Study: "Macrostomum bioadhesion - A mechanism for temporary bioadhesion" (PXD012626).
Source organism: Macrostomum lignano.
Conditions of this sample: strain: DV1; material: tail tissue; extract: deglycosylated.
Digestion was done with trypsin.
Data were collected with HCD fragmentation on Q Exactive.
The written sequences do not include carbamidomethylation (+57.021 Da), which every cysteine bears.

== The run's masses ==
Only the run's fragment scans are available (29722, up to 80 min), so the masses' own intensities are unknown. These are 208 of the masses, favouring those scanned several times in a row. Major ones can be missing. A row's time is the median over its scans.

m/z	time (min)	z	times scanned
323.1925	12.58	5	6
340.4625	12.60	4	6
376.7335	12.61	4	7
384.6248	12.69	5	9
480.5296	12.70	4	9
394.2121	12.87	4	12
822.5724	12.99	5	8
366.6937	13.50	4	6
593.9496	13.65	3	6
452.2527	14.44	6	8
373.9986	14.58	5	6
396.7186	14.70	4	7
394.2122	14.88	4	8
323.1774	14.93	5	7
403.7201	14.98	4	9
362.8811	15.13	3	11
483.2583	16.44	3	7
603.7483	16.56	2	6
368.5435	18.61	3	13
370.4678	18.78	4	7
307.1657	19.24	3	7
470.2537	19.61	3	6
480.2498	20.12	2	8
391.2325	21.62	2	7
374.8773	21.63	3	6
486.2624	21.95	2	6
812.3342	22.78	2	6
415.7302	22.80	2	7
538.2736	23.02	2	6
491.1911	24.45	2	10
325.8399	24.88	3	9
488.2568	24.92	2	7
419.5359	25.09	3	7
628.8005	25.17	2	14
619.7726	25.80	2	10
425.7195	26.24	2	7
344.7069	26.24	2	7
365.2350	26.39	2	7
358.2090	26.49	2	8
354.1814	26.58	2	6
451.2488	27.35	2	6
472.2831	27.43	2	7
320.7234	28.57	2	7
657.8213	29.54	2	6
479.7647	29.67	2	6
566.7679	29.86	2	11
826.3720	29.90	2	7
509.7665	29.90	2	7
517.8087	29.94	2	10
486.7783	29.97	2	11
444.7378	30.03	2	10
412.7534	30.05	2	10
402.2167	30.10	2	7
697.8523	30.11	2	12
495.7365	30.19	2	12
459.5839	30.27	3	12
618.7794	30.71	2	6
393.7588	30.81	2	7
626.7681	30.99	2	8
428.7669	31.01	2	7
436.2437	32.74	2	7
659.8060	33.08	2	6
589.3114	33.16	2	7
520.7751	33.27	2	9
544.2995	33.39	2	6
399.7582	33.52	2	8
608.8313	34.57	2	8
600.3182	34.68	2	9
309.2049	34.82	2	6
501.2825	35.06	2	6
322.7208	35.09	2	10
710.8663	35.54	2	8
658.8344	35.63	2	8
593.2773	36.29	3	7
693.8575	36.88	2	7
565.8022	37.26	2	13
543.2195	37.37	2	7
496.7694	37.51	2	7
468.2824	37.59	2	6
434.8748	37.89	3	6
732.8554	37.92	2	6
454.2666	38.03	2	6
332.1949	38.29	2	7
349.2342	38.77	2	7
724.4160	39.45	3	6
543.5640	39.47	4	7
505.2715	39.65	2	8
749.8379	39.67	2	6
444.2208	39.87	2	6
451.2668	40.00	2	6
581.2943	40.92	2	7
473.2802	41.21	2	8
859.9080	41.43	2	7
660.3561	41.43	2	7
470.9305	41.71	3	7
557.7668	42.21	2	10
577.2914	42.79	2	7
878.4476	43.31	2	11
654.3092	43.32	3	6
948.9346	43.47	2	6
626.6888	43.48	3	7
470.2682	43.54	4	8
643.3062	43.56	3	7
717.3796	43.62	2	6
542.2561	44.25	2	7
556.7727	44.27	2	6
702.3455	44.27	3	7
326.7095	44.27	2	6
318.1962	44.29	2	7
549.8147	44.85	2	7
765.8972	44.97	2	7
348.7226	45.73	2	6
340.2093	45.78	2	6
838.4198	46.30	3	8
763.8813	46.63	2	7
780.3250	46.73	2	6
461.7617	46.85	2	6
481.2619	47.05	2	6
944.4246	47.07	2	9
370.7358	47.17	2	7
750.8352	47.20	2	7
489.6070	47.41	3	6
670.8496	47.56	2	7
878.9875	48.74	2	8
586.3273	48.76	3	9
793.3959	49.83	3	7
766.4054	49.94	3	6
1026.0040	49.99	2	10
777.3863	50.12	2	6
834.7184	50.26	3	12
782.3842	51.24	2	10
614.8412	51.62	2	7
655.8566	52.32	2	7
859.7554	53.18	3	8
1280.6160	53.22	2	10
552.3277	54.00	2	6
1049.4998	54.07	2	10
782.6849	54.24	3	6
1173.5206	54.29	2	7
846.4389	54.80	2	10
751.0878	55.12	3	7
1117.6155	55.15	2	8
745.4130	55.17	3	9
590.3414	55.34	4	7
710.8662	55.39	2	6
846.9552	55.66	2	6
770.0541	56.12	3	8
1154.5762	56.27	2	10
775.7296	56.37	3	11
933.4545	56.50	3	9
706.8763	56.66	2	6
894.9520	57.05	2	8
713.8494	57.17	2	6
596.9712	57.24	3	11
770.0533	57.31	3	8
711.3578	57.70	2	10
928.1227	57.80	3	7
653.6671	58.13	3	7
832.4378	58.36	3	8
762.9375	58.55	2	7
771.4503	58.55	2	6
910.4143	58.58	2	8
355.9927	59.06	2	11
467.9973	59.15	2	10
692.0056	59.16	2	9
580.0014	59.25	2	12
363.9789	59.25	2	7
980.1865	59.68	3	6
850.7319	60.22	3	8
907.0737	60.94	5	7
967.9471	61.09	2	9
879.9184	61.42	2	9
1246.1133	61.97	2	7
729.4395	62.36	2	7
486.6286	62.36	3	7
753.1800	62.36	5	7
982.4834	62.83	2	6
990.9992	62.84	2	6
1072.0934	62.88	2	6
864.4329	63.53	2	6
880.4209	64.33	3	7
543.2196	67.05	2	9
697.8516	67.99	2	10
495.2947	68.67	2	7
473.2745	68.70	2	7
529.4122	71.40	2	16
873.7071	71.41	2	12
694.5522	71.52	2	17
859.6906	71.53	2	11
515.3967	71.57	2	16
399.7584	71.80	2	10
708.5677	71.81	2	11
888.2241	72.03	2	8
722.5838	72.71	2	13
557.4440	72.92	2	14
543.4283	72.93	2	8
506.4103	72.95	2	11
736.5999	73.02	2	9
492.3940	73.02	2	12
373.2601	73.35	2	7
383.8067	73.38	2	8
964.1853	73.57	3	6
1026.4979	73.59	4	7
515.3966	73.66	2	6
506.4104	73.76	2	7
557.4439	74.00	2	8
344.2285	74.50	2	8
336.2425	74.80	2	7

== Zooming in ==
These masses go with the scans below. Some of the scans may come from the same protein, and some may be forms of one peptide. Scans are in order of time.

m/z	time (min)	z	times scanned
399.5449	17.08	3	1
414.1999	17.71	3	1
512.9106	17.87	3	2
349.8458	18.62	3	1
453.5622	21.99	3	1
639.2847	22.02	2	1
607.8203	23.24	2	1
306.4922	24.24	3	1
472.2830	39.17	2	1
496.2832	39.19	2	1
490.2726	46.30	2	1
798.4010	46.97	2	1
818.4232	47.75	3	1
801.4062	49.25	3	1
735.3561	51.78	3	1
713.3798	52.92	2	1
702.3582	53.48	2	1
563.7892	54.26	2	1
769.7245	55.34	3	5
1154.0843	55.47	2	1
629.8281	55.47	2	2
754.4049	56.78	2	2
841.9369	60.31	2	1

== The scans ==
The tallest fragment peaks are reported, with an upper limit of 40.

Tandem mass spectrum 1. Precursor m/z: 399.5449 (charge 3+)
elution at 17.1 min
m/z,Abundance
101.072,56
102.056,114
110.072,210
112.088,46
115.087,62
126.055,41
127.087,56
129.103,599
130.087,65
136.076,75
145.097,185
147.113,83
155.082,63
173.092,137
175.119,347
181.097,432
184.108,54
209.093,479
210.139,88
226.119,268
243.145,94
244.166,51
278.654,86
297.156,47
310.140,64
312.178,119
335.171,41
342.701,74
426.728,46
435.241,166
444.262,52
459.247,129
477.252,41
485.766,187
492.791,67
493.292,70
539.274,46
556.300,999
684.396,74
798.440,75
Peptide candidates:
1. EPTANKPFHR: firm, 99%
Assigned peaks:
a1: 102.056
imm. H: 110.072
imm. R-NH3: 112.088
int. TA-CO: 145.097
int. TA-H2O: 155.082
int. TA: 173.092
y1: 175.119
b2-H2O: 209.093
int. NK: 243.145
y4++: 278.654
b3-H2O: 310.140
y2: 312.178
y5++: 342.701
y7-NH3++: 426.728
y7++: 435.241
y3: 459.247
y8-NH3++: 477.252
y8++: 485.766
y4-NH3: 539.274
y4: 556.300
y5: 684.396
y6: 798.440

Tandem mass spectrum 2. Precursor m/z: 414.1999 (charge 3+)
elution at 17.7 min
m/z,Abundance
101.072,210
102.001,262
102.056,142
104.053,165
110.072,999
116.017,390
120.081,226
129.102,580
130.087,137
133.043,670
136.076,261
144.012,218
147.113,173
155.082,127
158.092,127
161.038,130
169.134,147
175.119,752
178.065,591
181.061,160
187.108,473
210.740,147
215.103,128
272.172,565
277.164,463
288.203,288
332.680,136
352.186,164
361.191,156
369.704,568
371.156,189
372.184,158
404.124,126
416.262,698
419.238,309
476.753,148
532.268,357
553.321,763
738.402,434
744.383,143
Peptide candidates:
1. CQDVGQHQLR: firm, 99%
Assigned peaks:
imm. Q: 101.072
imm. H: 110.072
a1: 133.043
y1-NH3: 158.092
y1: 175.119
int. DV-CO: 187.108
int. DV: 215.103
y4++: 277.164
y2: 288.203
y5-NH3++: 332.680
y6-NH3++: 361.191
y6++: 369.704
b3: 404.124
y3: 416.262
y7++: 419.238
y8++: 476.753
y9-NH3++: 532.268
y4: 553.321
y6: 738.402

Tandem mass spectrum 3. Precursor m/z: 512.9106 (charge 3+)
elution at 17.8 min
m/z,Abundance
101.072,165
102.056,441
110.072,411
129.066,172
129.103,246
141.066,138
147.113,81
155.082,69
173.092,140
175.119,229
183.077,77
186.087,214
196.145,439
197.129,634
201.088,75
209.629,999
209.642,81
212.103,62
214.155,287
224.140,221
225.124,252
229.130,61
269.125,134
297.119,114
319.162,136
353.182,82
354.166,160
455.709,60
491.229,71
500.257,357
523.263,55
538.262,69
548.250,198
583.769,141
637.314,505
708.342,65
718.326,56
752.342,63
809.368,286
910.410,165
Peptide candidates:
1. QLEAGGATGDHGNGPR: firm, 99%
Assigned peaks:
a1: 101.072
imm. E: 102.056
imm. H: 110.072
int. AG: 129.066
int. GP: 155.082
int. AT: 173.092
y1: 175.119
int. EA-H2O: 183.077
int. AGG: 186.087
int. EA: 201.088
a2: 214.155
b2-H2O: 224.140
b2-NH3: 225.124
int. NGP: 269.125
y6++: 319.162
b3-H2O: 353.182
b3-NH3: 354.166
y9++: 455.709
y10++: 491.229
y5: 500.257
b6-H2O: 538.262
y12++: 548.250
y13++: 583.769
y6: 637.314
y7: 752.342
y8: 809.368
y9: 910.410

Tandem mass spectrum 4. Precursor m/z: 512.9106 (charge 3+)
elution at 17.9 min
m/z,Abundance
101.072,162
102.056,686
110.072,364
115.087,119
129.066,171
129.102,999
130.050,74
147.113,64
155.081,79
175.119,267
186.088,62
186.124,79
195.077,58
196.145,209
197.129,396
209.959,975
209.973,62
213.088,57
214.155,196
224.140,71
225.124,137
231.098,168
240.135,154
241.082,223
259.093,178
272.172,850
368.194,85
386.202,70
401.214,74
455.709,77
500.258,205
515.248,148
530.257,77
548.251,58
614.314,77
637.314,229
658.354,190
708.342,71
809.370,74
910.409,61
Same precursor as scan 3 and at about the same time. The peaks in common include scan 3's y1, y5, y6, y8, y9, y9++ and y12++.
Peptide candidates:
1. QLEAGGATGDHGNGPR: good, 90%
Assigned peaks:
a1: 101.072
imm. E: 102.056
imm. H: 110.072
y1: 175.119
int. AGG: 186.088
a2: 214.155
b2-H2O: 224.140
b2-NH3: 225.124
y2: 272.172
y9++: 455.709
y5: 500.258
y12++: 548.251
y6: 637.314
y8: 809.370
y9: 910.409

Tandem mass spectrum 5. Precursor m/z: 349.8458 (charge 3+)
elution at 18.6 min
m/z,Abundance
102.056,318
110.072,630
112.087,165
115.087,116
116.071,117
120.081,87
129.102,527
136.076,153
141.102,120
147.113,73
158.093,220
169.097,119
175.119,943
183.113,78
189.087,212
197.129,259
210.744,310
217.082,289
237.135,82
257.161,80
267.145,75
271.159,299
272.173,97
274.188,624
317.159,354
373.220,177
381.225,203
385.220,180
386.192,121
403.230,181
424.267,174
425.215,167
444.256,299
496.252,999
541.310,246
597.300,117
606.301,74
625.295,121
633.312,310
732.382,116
Peptide candidates:
1. VSEVHASYR: firm, 99%
Assigned peaks:
imm. E: 102.056
imm. H: 110.072
imm. R-NH3: 112.087
imm. Y: 136.076
y1-NH3: 158.093
b2-H2O: 169.097
y1: 175.119
int. SE-CO: 189.087
int. SE: 217.082
int. VH: 237.135
y5++: 317.159
y3: 425.215
y4: 496.252
y5: 633.312
y6: 732.382

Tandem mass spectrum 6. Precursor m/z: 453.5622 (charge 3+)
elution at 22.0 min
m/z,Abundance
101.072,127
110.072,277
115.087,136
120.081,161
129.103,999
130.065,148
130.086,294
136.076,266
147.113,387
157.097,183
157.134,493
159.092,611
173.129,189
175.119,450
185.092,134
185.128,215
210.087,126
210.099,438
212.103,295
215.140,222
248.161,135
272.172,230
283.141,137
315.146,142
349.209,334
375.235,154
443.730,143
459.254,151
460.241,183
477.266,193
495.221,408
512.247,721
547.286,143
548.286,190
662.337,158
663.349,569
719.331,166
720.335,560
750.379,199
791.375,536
Peptide candidates:
1. DGKPNPSWQTTK: firm, 99%
Assigned peaks:
imm. Q: 101.072
y1-H2O: 129.103
y1-NH3: 130.086
y1: 147.113
imm. W: 159.092
y2: 248.161
b3-H2O: 283.141
y3: 349.209
y4-H2O: 459.254
y4-NH3: 460.241
y4: 477.266
b5-NH3: 495.221
b5: 512.247
y5: 663.349
y6: 750.379

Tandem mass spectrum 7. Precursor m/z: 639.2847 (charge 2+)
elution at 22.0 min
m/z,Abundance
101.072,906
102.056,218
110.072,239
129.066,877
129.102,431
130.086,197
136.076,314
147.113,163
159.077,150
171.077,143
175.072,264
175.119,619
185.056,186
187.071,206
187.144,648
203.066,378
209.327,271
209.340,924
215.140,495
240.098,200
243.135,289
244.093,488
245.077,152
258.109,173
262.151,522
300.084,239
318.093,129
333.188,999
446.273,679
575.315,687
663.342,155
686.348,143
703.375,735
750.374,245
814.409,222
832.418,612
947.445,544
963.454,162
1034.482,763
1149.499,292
Peptide candidates:
1. GADSDEQEIASR: firm, 99%
Assigned peaks:
a2: 101.072
imm. E: 102.056
b2: 129.066
int. AS: 159.077
int. DS-CO: 175.072
y1: 175.119
int. DS-H2O: 185.056
int. AD: 187.071
int. DS: 203.066
int. EI-CO: 215.140
int. EQ-H2O: 240.098
int. EI: 243.135
b3: 244.093
int. DE: 245.077
int. EQ: 258.109
y2: 262.151
int. DSD-H2O: 300.084
int. DSD: 318.093
y3: 333.188
y4: 446.273
y5: 575.315
y6-NH3: 686.348
y6: 703.375
y7-H2O: 814.409
y7: 832.418
y8: 947.445
y9: 1034.482
y10: 1149.499

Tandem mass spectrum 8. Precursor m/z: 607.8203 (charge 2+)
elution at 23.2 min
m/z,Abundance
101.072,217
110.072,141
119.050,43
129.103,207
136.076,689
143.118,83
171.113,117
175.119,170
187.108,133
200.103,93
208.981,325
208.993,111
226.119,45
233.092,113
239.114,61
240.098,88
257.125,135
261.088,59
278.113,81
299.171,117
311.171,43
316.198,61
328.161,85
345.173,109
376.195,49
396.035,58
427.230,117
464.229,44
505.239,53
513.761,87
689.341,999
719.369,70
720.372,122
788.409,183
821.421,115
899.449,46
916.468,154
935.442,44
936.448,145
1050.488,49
Peptide candidates:
1. VAQQVPQTGMR: firm, 99%
Assigned peaks:
imm. Q: 101.072
a2: 143.118
b2: 171.113
y1: 175.119
b3: 299.171
int. AQQ: 328.161
y6++: 345.173
b4: 427.230
y4: 464.229
y9-H2O++: 513.761
y6: 689.341
y7: 788.409
y8-NH3: 899.449
y8: 916.468
Likely co-fragmented peptide: YNDTLTENSR, charge 2, m/z 606.78; its peaks: b2 278.113, y3 376.195, y4 505.239, y6 719.369, y8 935.442

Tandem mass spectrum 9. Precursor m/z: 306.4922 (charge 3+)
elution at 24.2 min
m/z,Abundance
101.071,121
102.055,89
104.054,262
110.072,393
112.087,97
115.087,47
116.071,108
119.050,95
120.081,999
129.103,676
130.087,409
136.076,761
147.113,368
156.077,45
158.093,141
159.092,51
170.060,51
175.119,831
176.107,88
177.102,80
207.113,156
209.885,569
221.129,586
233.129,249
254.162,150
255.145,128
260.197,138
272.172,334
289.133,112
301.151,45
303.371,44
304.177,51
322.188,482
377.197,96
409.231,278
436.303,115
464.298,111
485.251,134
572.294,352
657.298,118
Peptide candidates:
1. TFPYHPR: firm, 98%
Assigned peaks:
imm. H: 110.072
imm. R-NH3: 112.087
imm. F: 120.081
imm. Y: 136.076
y1-NH3: 158.093
y1: 175.119
a2: 221.129
y2-H2O: 254.162
y2-NH3: 255.145
y2: 272.172
y3: 409.231
y4: 572.294

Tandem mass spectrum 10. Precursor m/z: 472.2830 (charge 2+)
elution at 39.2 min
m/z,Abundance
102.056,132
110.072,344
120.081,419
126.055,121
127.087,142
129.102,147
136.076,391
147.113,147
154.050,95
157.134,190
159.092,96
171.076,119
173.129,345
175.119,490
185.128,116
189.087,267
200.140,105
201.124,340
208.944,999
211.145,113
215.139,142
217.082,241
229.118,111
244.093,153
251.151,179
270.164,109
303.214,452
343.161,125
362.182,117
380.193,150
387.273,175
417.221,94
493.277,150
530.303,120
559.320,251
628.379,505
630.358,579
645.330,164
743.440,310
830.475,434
Peptide candidates:
1. ISIAGDLVR: firm, 99%
Assigned peaks:
a2: 173.129
y1: 175.119
b2: 201.124
int. AGD: 244.093
y3: 387.273
y5: 559.320
y6: 630.358
y7: 743.440
y8: 830.475

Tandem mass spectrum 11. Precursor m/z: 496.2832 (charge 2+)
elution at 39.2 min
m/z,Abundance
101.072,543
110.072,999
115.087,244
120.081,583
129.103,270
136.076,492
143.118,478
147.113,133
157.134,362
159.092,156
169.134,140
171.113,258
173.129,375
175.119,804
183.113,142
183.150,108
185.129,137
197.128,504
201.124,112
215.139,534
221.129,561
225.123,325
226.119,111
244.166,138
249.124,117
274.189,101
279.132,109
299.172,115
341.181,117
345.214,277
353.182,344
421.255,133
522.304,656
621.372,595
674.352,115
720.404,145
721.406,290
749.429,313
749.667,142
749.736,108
Peptide candidates:
1. ELQVTFVR: firm, 98%
Assigned peaks:
imm. Q: 101.072
imm. F: 120.081
y1: 175.119
a2: 215.139
b2-H2O: 225.123
y2: 274.189
b3-H2O: 353.182
y3: 421.255
y4: 522.304
y5: 621.372
y6: 749.429

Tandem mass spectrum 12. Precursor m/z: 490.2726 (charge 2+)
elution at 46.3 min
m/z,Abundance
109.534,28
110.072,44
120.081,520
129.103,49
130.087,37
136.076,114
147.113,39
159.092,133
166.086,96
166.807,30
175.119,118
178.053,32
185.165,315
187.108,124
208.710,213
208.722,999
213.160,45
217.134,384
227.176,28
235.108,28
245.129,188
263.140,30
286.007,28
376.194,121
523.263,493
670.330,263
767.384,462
Peptide candidates:
1. VIPFFGGSR: firm, 99%
Assigned peaks:
imm. F: 120.081
y1: 175.119
a2: 185.165
b2: 213.160
int. PF-CO: 217.134
int. PF: 245.129
y4: 376.194
y5: 523.263
y6: 670.330
y7: 767.384

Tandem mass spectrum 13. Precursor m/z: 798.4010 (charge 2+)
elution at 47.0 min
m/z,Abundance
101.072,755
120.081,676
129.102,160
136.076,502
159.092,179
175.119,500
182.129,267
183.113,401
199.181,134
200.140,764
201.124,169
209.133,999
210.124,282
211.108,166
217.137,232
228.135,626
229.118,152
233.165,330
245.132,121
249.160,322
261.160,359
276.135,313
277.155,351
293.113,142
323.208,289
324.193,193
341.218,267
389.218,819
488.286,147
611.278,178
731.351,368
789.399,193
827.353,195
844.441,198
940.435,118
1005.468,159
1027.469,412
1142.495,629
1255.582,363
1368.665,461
Peptide candidates:
1. QVLIDSLSEAYSDR: firm, 99%
Assigned peaks:
a1: 101.072
imm. Y: 136.076
y1: 175.119
int. SL-H2O: 183.113
a2: 200.140
int. SL: 201.124
b2-H2O: 210.124
b2-NH3: 211.108
b2: 228.135
int. ID: 229.118
b3-H2O: 323.208
b3-NH3: 324.193
b3: 341.218
y5: 611.278
precursor-H2O++: 789.399
y7: 827.353
y8: 940.435
y9: 1027.469
y10: 1142.495
y11: 1255.582
y12: 1368.665

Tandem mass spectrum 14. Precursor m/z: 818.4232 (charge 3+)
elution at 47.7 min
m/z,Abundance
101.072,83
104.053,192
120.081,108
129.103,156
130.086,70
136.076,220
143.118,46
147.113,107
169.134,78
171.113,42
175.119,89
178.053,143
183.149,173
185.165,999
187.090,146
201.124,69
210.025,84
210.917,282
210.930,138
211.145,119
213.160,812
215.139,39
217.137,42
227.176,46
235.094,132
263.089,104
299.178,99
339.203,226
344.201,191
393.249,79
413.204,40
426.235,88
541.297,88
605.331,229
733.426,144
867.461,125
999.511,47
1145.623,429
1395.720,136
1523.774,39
Peptide candidates:
1. VIMMTGSPIQSYPLSDKPDFVK: good, 90%
Assigned peaks:
imm. Q: 101.072
imm. M: 104.053
imm. F: 120.081
y1-H2O: 129.103
y1-NH3: 130.086
imm. Y: 136.076
y1: 147.113
int. PI-CO: 183.149
a2: 185.165
int. LS: 201.124
int. PI: 211.145
b2: 213.160
int. MM-CO: 235.094
int. MM: 263.089
int. PIQ: 339.203
b3: 344.201
y3: 393.249
int. PLSD: 413.204
int. SPIQ: 426.235
int. PLSDK: 541.297
y5: 605.331
y6: 733.426
y15++: 867.461
y10: 1145.623
y12: 1395.720
y13: 1523.774

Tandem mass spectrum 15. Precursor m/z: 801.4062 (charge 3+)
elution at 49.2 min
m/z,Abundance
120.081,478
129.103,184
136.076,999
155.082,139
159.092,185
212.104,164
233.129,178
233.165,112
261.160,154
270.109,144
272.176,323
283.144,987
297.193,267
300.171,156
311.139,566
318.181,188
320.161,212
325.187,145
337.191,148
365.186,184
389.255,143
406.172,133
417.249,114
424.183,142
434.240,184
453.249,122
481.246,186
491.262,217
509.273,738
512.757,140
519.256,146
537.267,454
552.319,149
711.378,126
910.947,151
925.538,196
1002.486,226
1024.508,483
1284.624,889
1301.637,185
Peptide candidates:
1. YFLGVPDGPGLPYPSEHNELAK with an M+2 precursor: good, 90%
Assigned peaks:
imm. F: 120.081
y1-H2O: 129.103
imm. Y: 136.076
int. GP: 155.082
int. GPG: 212.104
int. FL-CO: 233.165
int. FL: 261.160
int. PDG: 270.109
a2: 283.144
b2: 311.139
int. FLG: 318.181
int. GPGL: 325.187
int. FLGV: 417.249
int. PDGPG: 424.183
a4: 453.249
b4: 481.246
y9++: 512.757
int. PDGPGL: 537.267
y6: 711.378
y17++: 910.947
y9: 1024.508
y11: 1284.624

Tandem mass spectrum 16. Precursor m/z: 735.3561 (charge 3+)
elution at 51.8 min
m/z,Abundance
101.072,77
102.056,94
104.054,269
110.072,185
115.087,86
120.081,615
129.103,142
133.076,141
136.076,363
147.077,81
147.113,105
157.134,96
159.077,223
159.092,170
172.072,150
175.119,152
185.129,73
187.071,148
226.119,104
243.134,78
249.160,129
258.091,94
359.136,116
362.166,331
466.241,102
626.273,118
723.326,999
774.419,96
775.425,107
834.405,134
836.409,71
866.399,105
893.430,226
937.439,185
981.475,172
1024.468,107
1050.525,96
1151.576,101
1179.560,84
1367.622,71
Peptide candidates:
1. DAGDGVTHLALEMGLPCYQR with an M+1 precursor: good, 90%
Assigned peaks:
imm. Q: 101.072
imm. E: 102.056
imm. M: 104.054
imm. H: 110.072
imm. Y: 136.076
int. LA-CO: 157.134
a2: 159.077
y1: 175.119
int. LA: 185.129
b2: 187.071
int. LE: 243.134
int. PC: 258.091
y5++: 362.166
y3: 466.241
y4: 626.273
y5: 723.326
y6: 836.409
b9: 866.399
y7: 893.430
b10: 937.439
y8: 1024.468
b11: 1050.525
a12: 1151.576
b12: 1179.560
b14: 1367.622

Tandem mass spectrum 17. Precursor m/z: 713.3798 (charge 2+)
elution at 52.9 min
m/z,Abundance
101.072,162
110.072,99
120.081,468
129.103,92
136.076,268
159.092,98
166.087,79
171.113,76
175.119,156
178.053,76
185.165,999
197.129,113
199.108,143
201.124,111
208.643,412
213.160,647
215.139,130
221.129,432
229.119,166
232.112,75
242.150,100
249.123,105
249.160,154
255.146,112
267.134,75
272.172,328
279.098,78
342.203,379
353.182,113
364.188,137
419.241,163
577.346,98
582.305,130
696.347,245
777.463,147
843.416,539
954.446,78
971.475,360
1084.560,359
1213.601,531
Peptide candidates:
1. IVELQFNYFPR: firm, 99%
Assigned peaks:
imm. Q: 101.072
imm. F: 120.081
imm. Y: 136.076
y1: 175.119
a2: 185.165
int. VE-CO: 201.124
b2: 213.160
int. VE: 229.119
int. LQ: 242.150
y2-NH3: 255.146
y2: 272.172
b3: 342.203
y3: 419.241
y4: 582.305
y5: 696.347
y6: 843.416
y7-NH3: 954.446
y7: 971.475
y8: 1084.560
y9: 1213.601

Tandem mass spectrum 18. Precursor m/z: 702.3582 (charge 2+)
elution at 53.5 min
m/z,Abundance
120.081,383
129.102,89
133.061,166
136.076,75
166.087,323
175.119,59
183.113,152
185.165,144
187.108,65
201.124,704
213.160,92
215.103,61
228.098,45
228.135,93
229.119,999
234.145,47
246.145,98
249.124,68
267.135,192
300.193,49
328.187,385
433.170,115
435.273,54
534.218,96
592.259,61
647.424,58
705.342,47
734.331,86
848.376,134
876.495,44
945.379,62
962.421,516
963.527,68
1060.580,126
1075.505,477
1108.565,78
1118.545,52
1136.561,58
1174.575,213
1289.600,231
Peptide candidates:
1. DLDPSNDLVFLR: good, 85%
2. anything else: speculative, 15%
Assigned peaks:
imm. F: 120.081
y1: 175.119
a2: 201.124
b2: 229.119
int. DLV: 328.187
y3: 435.273
y5: 647.424
y7: 876.495
y8: 963.527
y9: 1060.580

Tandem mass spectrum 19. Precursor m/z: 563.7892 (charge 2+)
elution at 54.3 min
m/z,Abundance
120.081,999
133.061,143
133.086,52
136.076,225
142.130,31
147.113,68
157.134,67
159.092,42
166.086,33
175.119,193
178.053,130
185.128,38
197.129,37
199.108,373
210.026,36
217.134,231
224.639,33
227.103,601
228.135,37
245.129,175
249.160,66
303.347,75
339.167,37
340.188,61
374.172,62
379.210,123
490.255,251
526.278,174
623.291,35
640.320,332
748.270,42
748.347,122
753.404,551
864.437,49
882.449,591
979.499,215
Peptide candidates:
1. FPELNFGFR: firm, 99%
Assigned peaks:
imm. F: 120.081
y1: 175.119
int. PE-CO: 199.108
a2: 217.134
int. PE: 227.103
int. LN: 228.135
b2: 245.129
int. PEL: 340.188
b3: 374.172
y3: 379.210
y8++: 490.255
y4: 526.278
y5-NH3: 623.291
y5: 640.320
y6: 753.404
y7-H2O: 864.437
y7: 882.449
y8: 979.499

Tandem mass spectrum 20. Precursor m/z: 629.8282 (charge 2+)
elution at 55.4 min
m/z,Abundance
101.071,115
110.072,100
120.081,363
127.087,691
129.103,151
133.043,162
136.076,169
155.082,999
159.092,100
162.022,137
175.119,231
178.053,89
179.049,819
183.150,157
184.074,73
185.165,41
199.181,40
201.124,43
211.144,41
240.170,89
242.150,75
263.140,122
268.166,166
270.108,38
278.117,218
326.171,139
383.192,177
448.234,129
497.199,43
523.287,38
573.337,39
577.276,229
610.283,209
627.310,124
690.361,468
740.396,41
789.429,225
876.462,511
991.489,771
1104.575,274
Peptide candidates:
1. GPLDSVLECLR: firm, 99%
Assigned peaks:
a2: 127.087
imm. C(cam): 133.043
b2: 155.082
y1: 175.119
int. PL-CO: 183.150
int. PL: 211.144
a3: 240.170
b3: 268.166
int. PLD: 326.171
b4: 383.192
y3: 448.234
y4: 577.276
y5: 690.361
y6: 789.429
y7: 876.462
y8: 991.489
y9: 1104.575

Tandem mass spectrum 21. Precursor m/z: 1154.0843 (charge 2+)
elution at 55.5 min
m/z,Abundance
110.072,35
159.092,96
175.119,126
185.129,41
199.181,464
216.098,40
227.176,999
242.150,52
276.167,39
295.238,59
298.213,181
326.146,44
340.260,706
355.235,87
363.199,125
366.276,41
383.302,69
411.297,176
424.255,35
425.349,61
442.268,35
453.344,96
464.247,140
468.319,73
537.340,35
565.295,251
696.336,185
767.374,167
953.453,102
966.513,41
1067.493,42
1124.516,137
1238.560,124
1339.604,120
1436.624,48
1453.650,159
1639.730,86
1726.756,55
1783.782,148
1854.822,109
Peptide candidates:
1. HCIVNTDARAASYRQLFQR with an M+1 precursor: tentative, 60%
2. anything else: tentative, 40%
Assigned peaks:
imm. H: 110.072
y1: 175.119
b9: 1067.493

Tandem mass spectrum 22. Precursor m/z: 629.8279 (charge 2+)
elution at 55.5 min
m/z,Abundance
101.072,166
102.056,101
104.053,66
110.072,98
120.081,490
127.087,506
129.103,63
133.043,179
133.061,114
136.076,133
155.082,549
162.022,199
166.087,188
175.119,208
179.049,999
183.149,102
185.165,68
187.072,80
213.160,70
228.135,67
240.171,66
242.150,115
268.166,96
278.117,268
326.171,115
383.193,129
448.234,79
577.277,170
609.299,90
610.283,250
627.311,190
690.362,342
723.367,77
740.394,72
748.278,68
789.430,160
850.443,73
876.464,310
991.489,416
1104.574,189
Same precursor as scan 20 and at about the same time. Recurring here: that scan's y1, y3, y4, y5, y6, y7, y8 and y9.
Peptide candidates:
1. GPLDSVLECLR: firm, 99%
Assigned peaks:
imm. E: 102.056
a2: 127.087
imm. C(cam): 133.043
b2: 155.082
y1: 175.119
int. VL-CO: 185.165
int. VL: 213.160
a3: 240.171
b3: 268.166
int. PLD: 326.171
b4: 383.193
y3: 448.234
y4: 577.277
y5: 690.362
y6: 789.430
y7: 876.464
y8: 991.489
y9: 1104.574

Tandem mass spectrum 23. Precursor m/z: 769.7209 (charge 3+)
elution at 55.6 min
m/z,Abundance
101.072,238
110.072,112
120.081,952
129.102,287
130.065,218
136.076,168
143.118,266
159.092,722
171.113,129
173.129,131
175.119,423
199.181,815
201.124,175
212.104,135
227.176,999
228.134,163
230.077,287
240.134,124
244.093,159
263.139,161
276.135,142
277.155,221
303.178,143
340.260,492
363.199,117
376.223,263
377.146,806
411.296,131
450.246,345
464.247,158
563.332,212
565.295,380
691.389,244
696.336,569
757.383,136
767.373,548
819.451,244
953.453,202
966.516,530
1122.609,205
Peptide candidates:
1. GLSAN(deam)EINEQQGVFQQLFQR: speculative, 30%
2. GLSANEIN(deam)EQQGVFQQLFQR: speculative, 30%
3. GLSANEINEQQGVFQQLFQR with an M+1 precursor: speculative, 10%
4. GLSANEINEQQ(deam)GVFQQLFQR: speculative, 10%
5. anything else: speculative, 20%
A deamidated peptide is hard to tell from a heavier isotope of the unmodified one.
Assigned peaks (best match):
imm. Q: 101.072
imm. F: 120.081
a2: 143.118
b2: 171.113
y1: 175.119
b3-H2O: 240.134
y2: 303.178
y3: 450.246
y4: 563.332
y5: 691.389
y6: 819.451
y7: 966.516
y9: 1122.609

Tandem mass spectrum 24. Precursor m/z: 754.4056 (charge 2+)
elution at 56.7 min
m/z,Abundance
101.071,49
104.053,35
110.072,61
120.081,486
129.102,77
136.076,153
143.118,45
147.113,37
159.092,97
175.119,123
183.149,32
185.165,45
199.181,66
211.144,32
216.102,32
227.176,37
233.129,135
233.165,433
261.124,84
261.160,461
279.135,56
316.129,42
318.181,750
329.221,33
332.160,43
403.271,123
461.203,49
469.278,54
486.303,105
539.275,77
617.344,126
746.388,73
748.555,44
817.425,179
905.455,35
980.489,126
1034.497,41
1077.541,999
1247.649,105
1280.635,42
Peptide candidates:
1. FLGLPYAEMPLTR: firm, 99%
Assigned peaks:
imm. M: 104.053
imm. F: 120.081
imm. Y: 136.076
y1: 175.119
int. LP-CO: 183.149
int. LP: 211.144
int. PY-CO: 233.129
a2: 233.165
int. PY: 261.124
b2: 261.160
b3: 318.181
int. PYA: 332.160
int. PYAE: 461.203
y4-NH3: 469.278
y4: 486.303
y9++: 539.275
y5: 617.344
y6: 746.388
y7: 817.425
y8: 980.489
y9: 1077.541
y11: 1247.649

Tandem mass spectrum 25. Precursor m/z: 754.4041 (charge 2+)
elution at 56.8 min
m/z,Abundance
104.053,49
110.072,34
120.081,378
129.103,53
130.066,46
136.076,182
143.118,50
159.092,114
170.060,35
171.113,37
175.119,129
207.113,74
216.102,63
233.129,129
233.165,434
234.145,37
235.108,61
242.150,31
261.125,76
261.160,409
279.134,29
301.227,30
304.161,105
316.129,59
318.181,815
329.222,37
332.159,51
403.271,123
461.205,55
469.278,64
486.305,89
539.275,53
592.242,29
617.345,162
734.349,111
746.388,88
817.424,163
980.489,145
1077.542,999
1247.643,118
Same precursor as scan 24 and at about the same time. The peaks in common include that scan's y4, y5, y6, y7, y8, y9, y9++ and y11.
Peptide candidates:
1. FLGLPYAEMPLTR: firm, 99%
Assigned peaks:
imm. M: 104.053
imm. F: 120.081
imm. Y: 136.076
int. LG-CO: 143.118
int. LG: 171.113
y1: 175.119
int. YA-CO: 207.113
int. PY-CO: 233.129
a2: 233.165
int. YA: 235.108
int. PY: 261.125
b2: 261.160
b3: 318.181
int. PYA: 332.159
int. PYAE: 461.205
y4-NH3: 469.278
y4: 486.305
y9++: 539.275
int. PYAEM: 592.242
y5: 617.345
y6: 746.388
y7: 817.424
y8: 980.489
y9: 1077.542
y11: 1247.643

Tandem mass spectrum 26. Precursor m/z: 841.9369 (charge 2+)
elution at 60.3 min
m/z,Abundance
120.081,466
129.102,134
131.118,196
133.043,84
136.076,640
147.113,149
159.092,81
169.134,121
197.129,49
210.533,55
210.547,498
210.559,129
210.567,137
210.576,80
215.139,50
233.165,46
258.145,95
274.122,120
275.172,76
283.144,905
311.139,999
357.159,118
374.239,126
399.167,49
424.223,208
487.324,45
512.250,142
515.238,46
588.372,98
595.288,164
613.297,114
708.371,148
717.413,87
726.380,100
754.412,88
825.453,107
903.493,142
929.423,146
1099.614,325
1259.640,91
Peptide candidates:
1. YFLCPVWETIVQK: firm, 99%
Assigned peaks:
imm. F: 120.081
y1-H2O: 129.102
imm. C(cam): 133.043
imm. Y: 136.076
y1: 147.113
imm. W: 159.092
int. PV-CO: 169.134
int. PV: 197.129
int. TI: 215.139
y2-NH3: 258.145
int. LC: 274.122
y2: 275.172
a2: 283.144
b2: 311.139
int. CPV: 357.159
y3: 374.239
b3: 424.223
y4: 487.324
int. PVWE: 512.250
y5: 588.372
int. PVWET: 613.297
y6: 717.413
int. PVWETI: 726.380
y7: 903.493
y9: 1099.614
y10: 1259.640

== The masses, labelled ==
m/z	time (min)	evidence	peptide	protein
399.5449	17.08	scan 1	EPTANKPFHR	Carboxylesterase type B domain-containing protein (A0A267FF20)
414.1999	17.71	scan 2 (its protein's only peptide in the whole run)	CQDVGQHQLR	Ig-like domain-containing protein (A0A267EYX3) (rests on one peptide)
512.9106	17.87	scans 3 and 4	QLEAGGATGDHGNGPR	PURA (A0A1I8G9C6)
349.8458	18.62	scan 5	VSEVHASYR	PURA (A0A1I8G9C6)
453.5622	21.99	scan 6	DGKPNPSWQTTK	Carboxylesterase type B domain-containing protein (A0A267FF20)
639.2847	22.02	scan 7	GADSDEQEIASR	PURA (A0A1I8G9C6)
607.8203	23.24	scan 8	VAQQVPQTGMR	PURA (A0A1I8G9C6)
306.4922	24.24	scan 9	TFPYHPR	Carboxylesterase type B domain-containing protein (A0A267FF20)
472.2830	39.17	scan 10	ISIAGDLVR	Carboxylesterase type B domain-containing protein (A0A267FF20)
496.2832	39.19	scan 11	ELQVTFVR	Carboxylesterase type B domain-containing protein (A0A267FF20)
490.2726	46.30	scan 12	VIPFFGGSR	a variant or close relative of Carboxylesterase type B domain-containing protein (A0A267FF20)
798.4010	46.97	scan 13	QVLIDSLSEAYSDR	Carboxylesterase type B domain-containing protein (A0A267FF20)
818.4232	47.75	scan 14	VIMMTGSPIQSYPLSDKPDFVK	Carboxylesterase type B domain-containing protein (A0A267FF20)
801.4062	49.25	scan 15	YFLGVPDGPGLPYPSEHNELAK with an M+2 precursor	Carboxylesterase type B domain-containing protein (A0A267FF20)
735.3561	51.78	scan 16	DAGDGVTHLALEMGLPCYQR with an M+1 precursor	Carboxylesterase type B domain-containing protein (A0A267FF20)
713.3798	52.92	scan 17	IVELQFNYFPR	Carboxylesterase type B domain-containing protein (A0A267FF20)
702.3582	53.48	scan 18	DLDPSNDLVFLR	-
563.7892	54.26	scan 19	FPELNFGFR	Carboxylesterase type B domain-containing protein (A0A267FF20)
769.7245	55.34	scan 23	GLSAN(deam)EINEQQGVFQQLFQR (only a guess)	Carboxylesterase type B domain-containing protein (A0A267FF20), if the peptide is right
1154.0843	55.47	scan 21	HCIVNTDARAASYRQLFQR with an M+1 precursor (uncertain)	-
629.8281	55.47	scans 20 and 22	GPLDSVLECLR	Carboxylesterase type B domain-containing protein (A0A267FF20)
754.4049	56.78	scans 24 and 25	FLGLPYAEMPLTR	Carboxylesterase type B domain-containing protein (A0A267FF20)
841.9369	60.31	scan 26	YFLCPVWETIVQK	Carboxylesterase type B domain-containing protein (A0A267FF20)

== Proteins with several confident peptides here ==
- Scans 1, 6, 9, 10, 11, 12, 13, 14, 15, 16, 17, 19, 20, 22, 24, 25 and 26: 15 peptides of Carboxylesterase type B domain-containing protein (BOX15_Mlig018316g1, A0A267FF20) or of its close relatives. Scan 23 may belong here too.
- Scans 3, 4, 5, 7 and 8: 4 peptides of PURA (A0A1I8G9C6). These scans cover residues 10-21, 80-95, 123-133 and 368-376 of its 412 residues.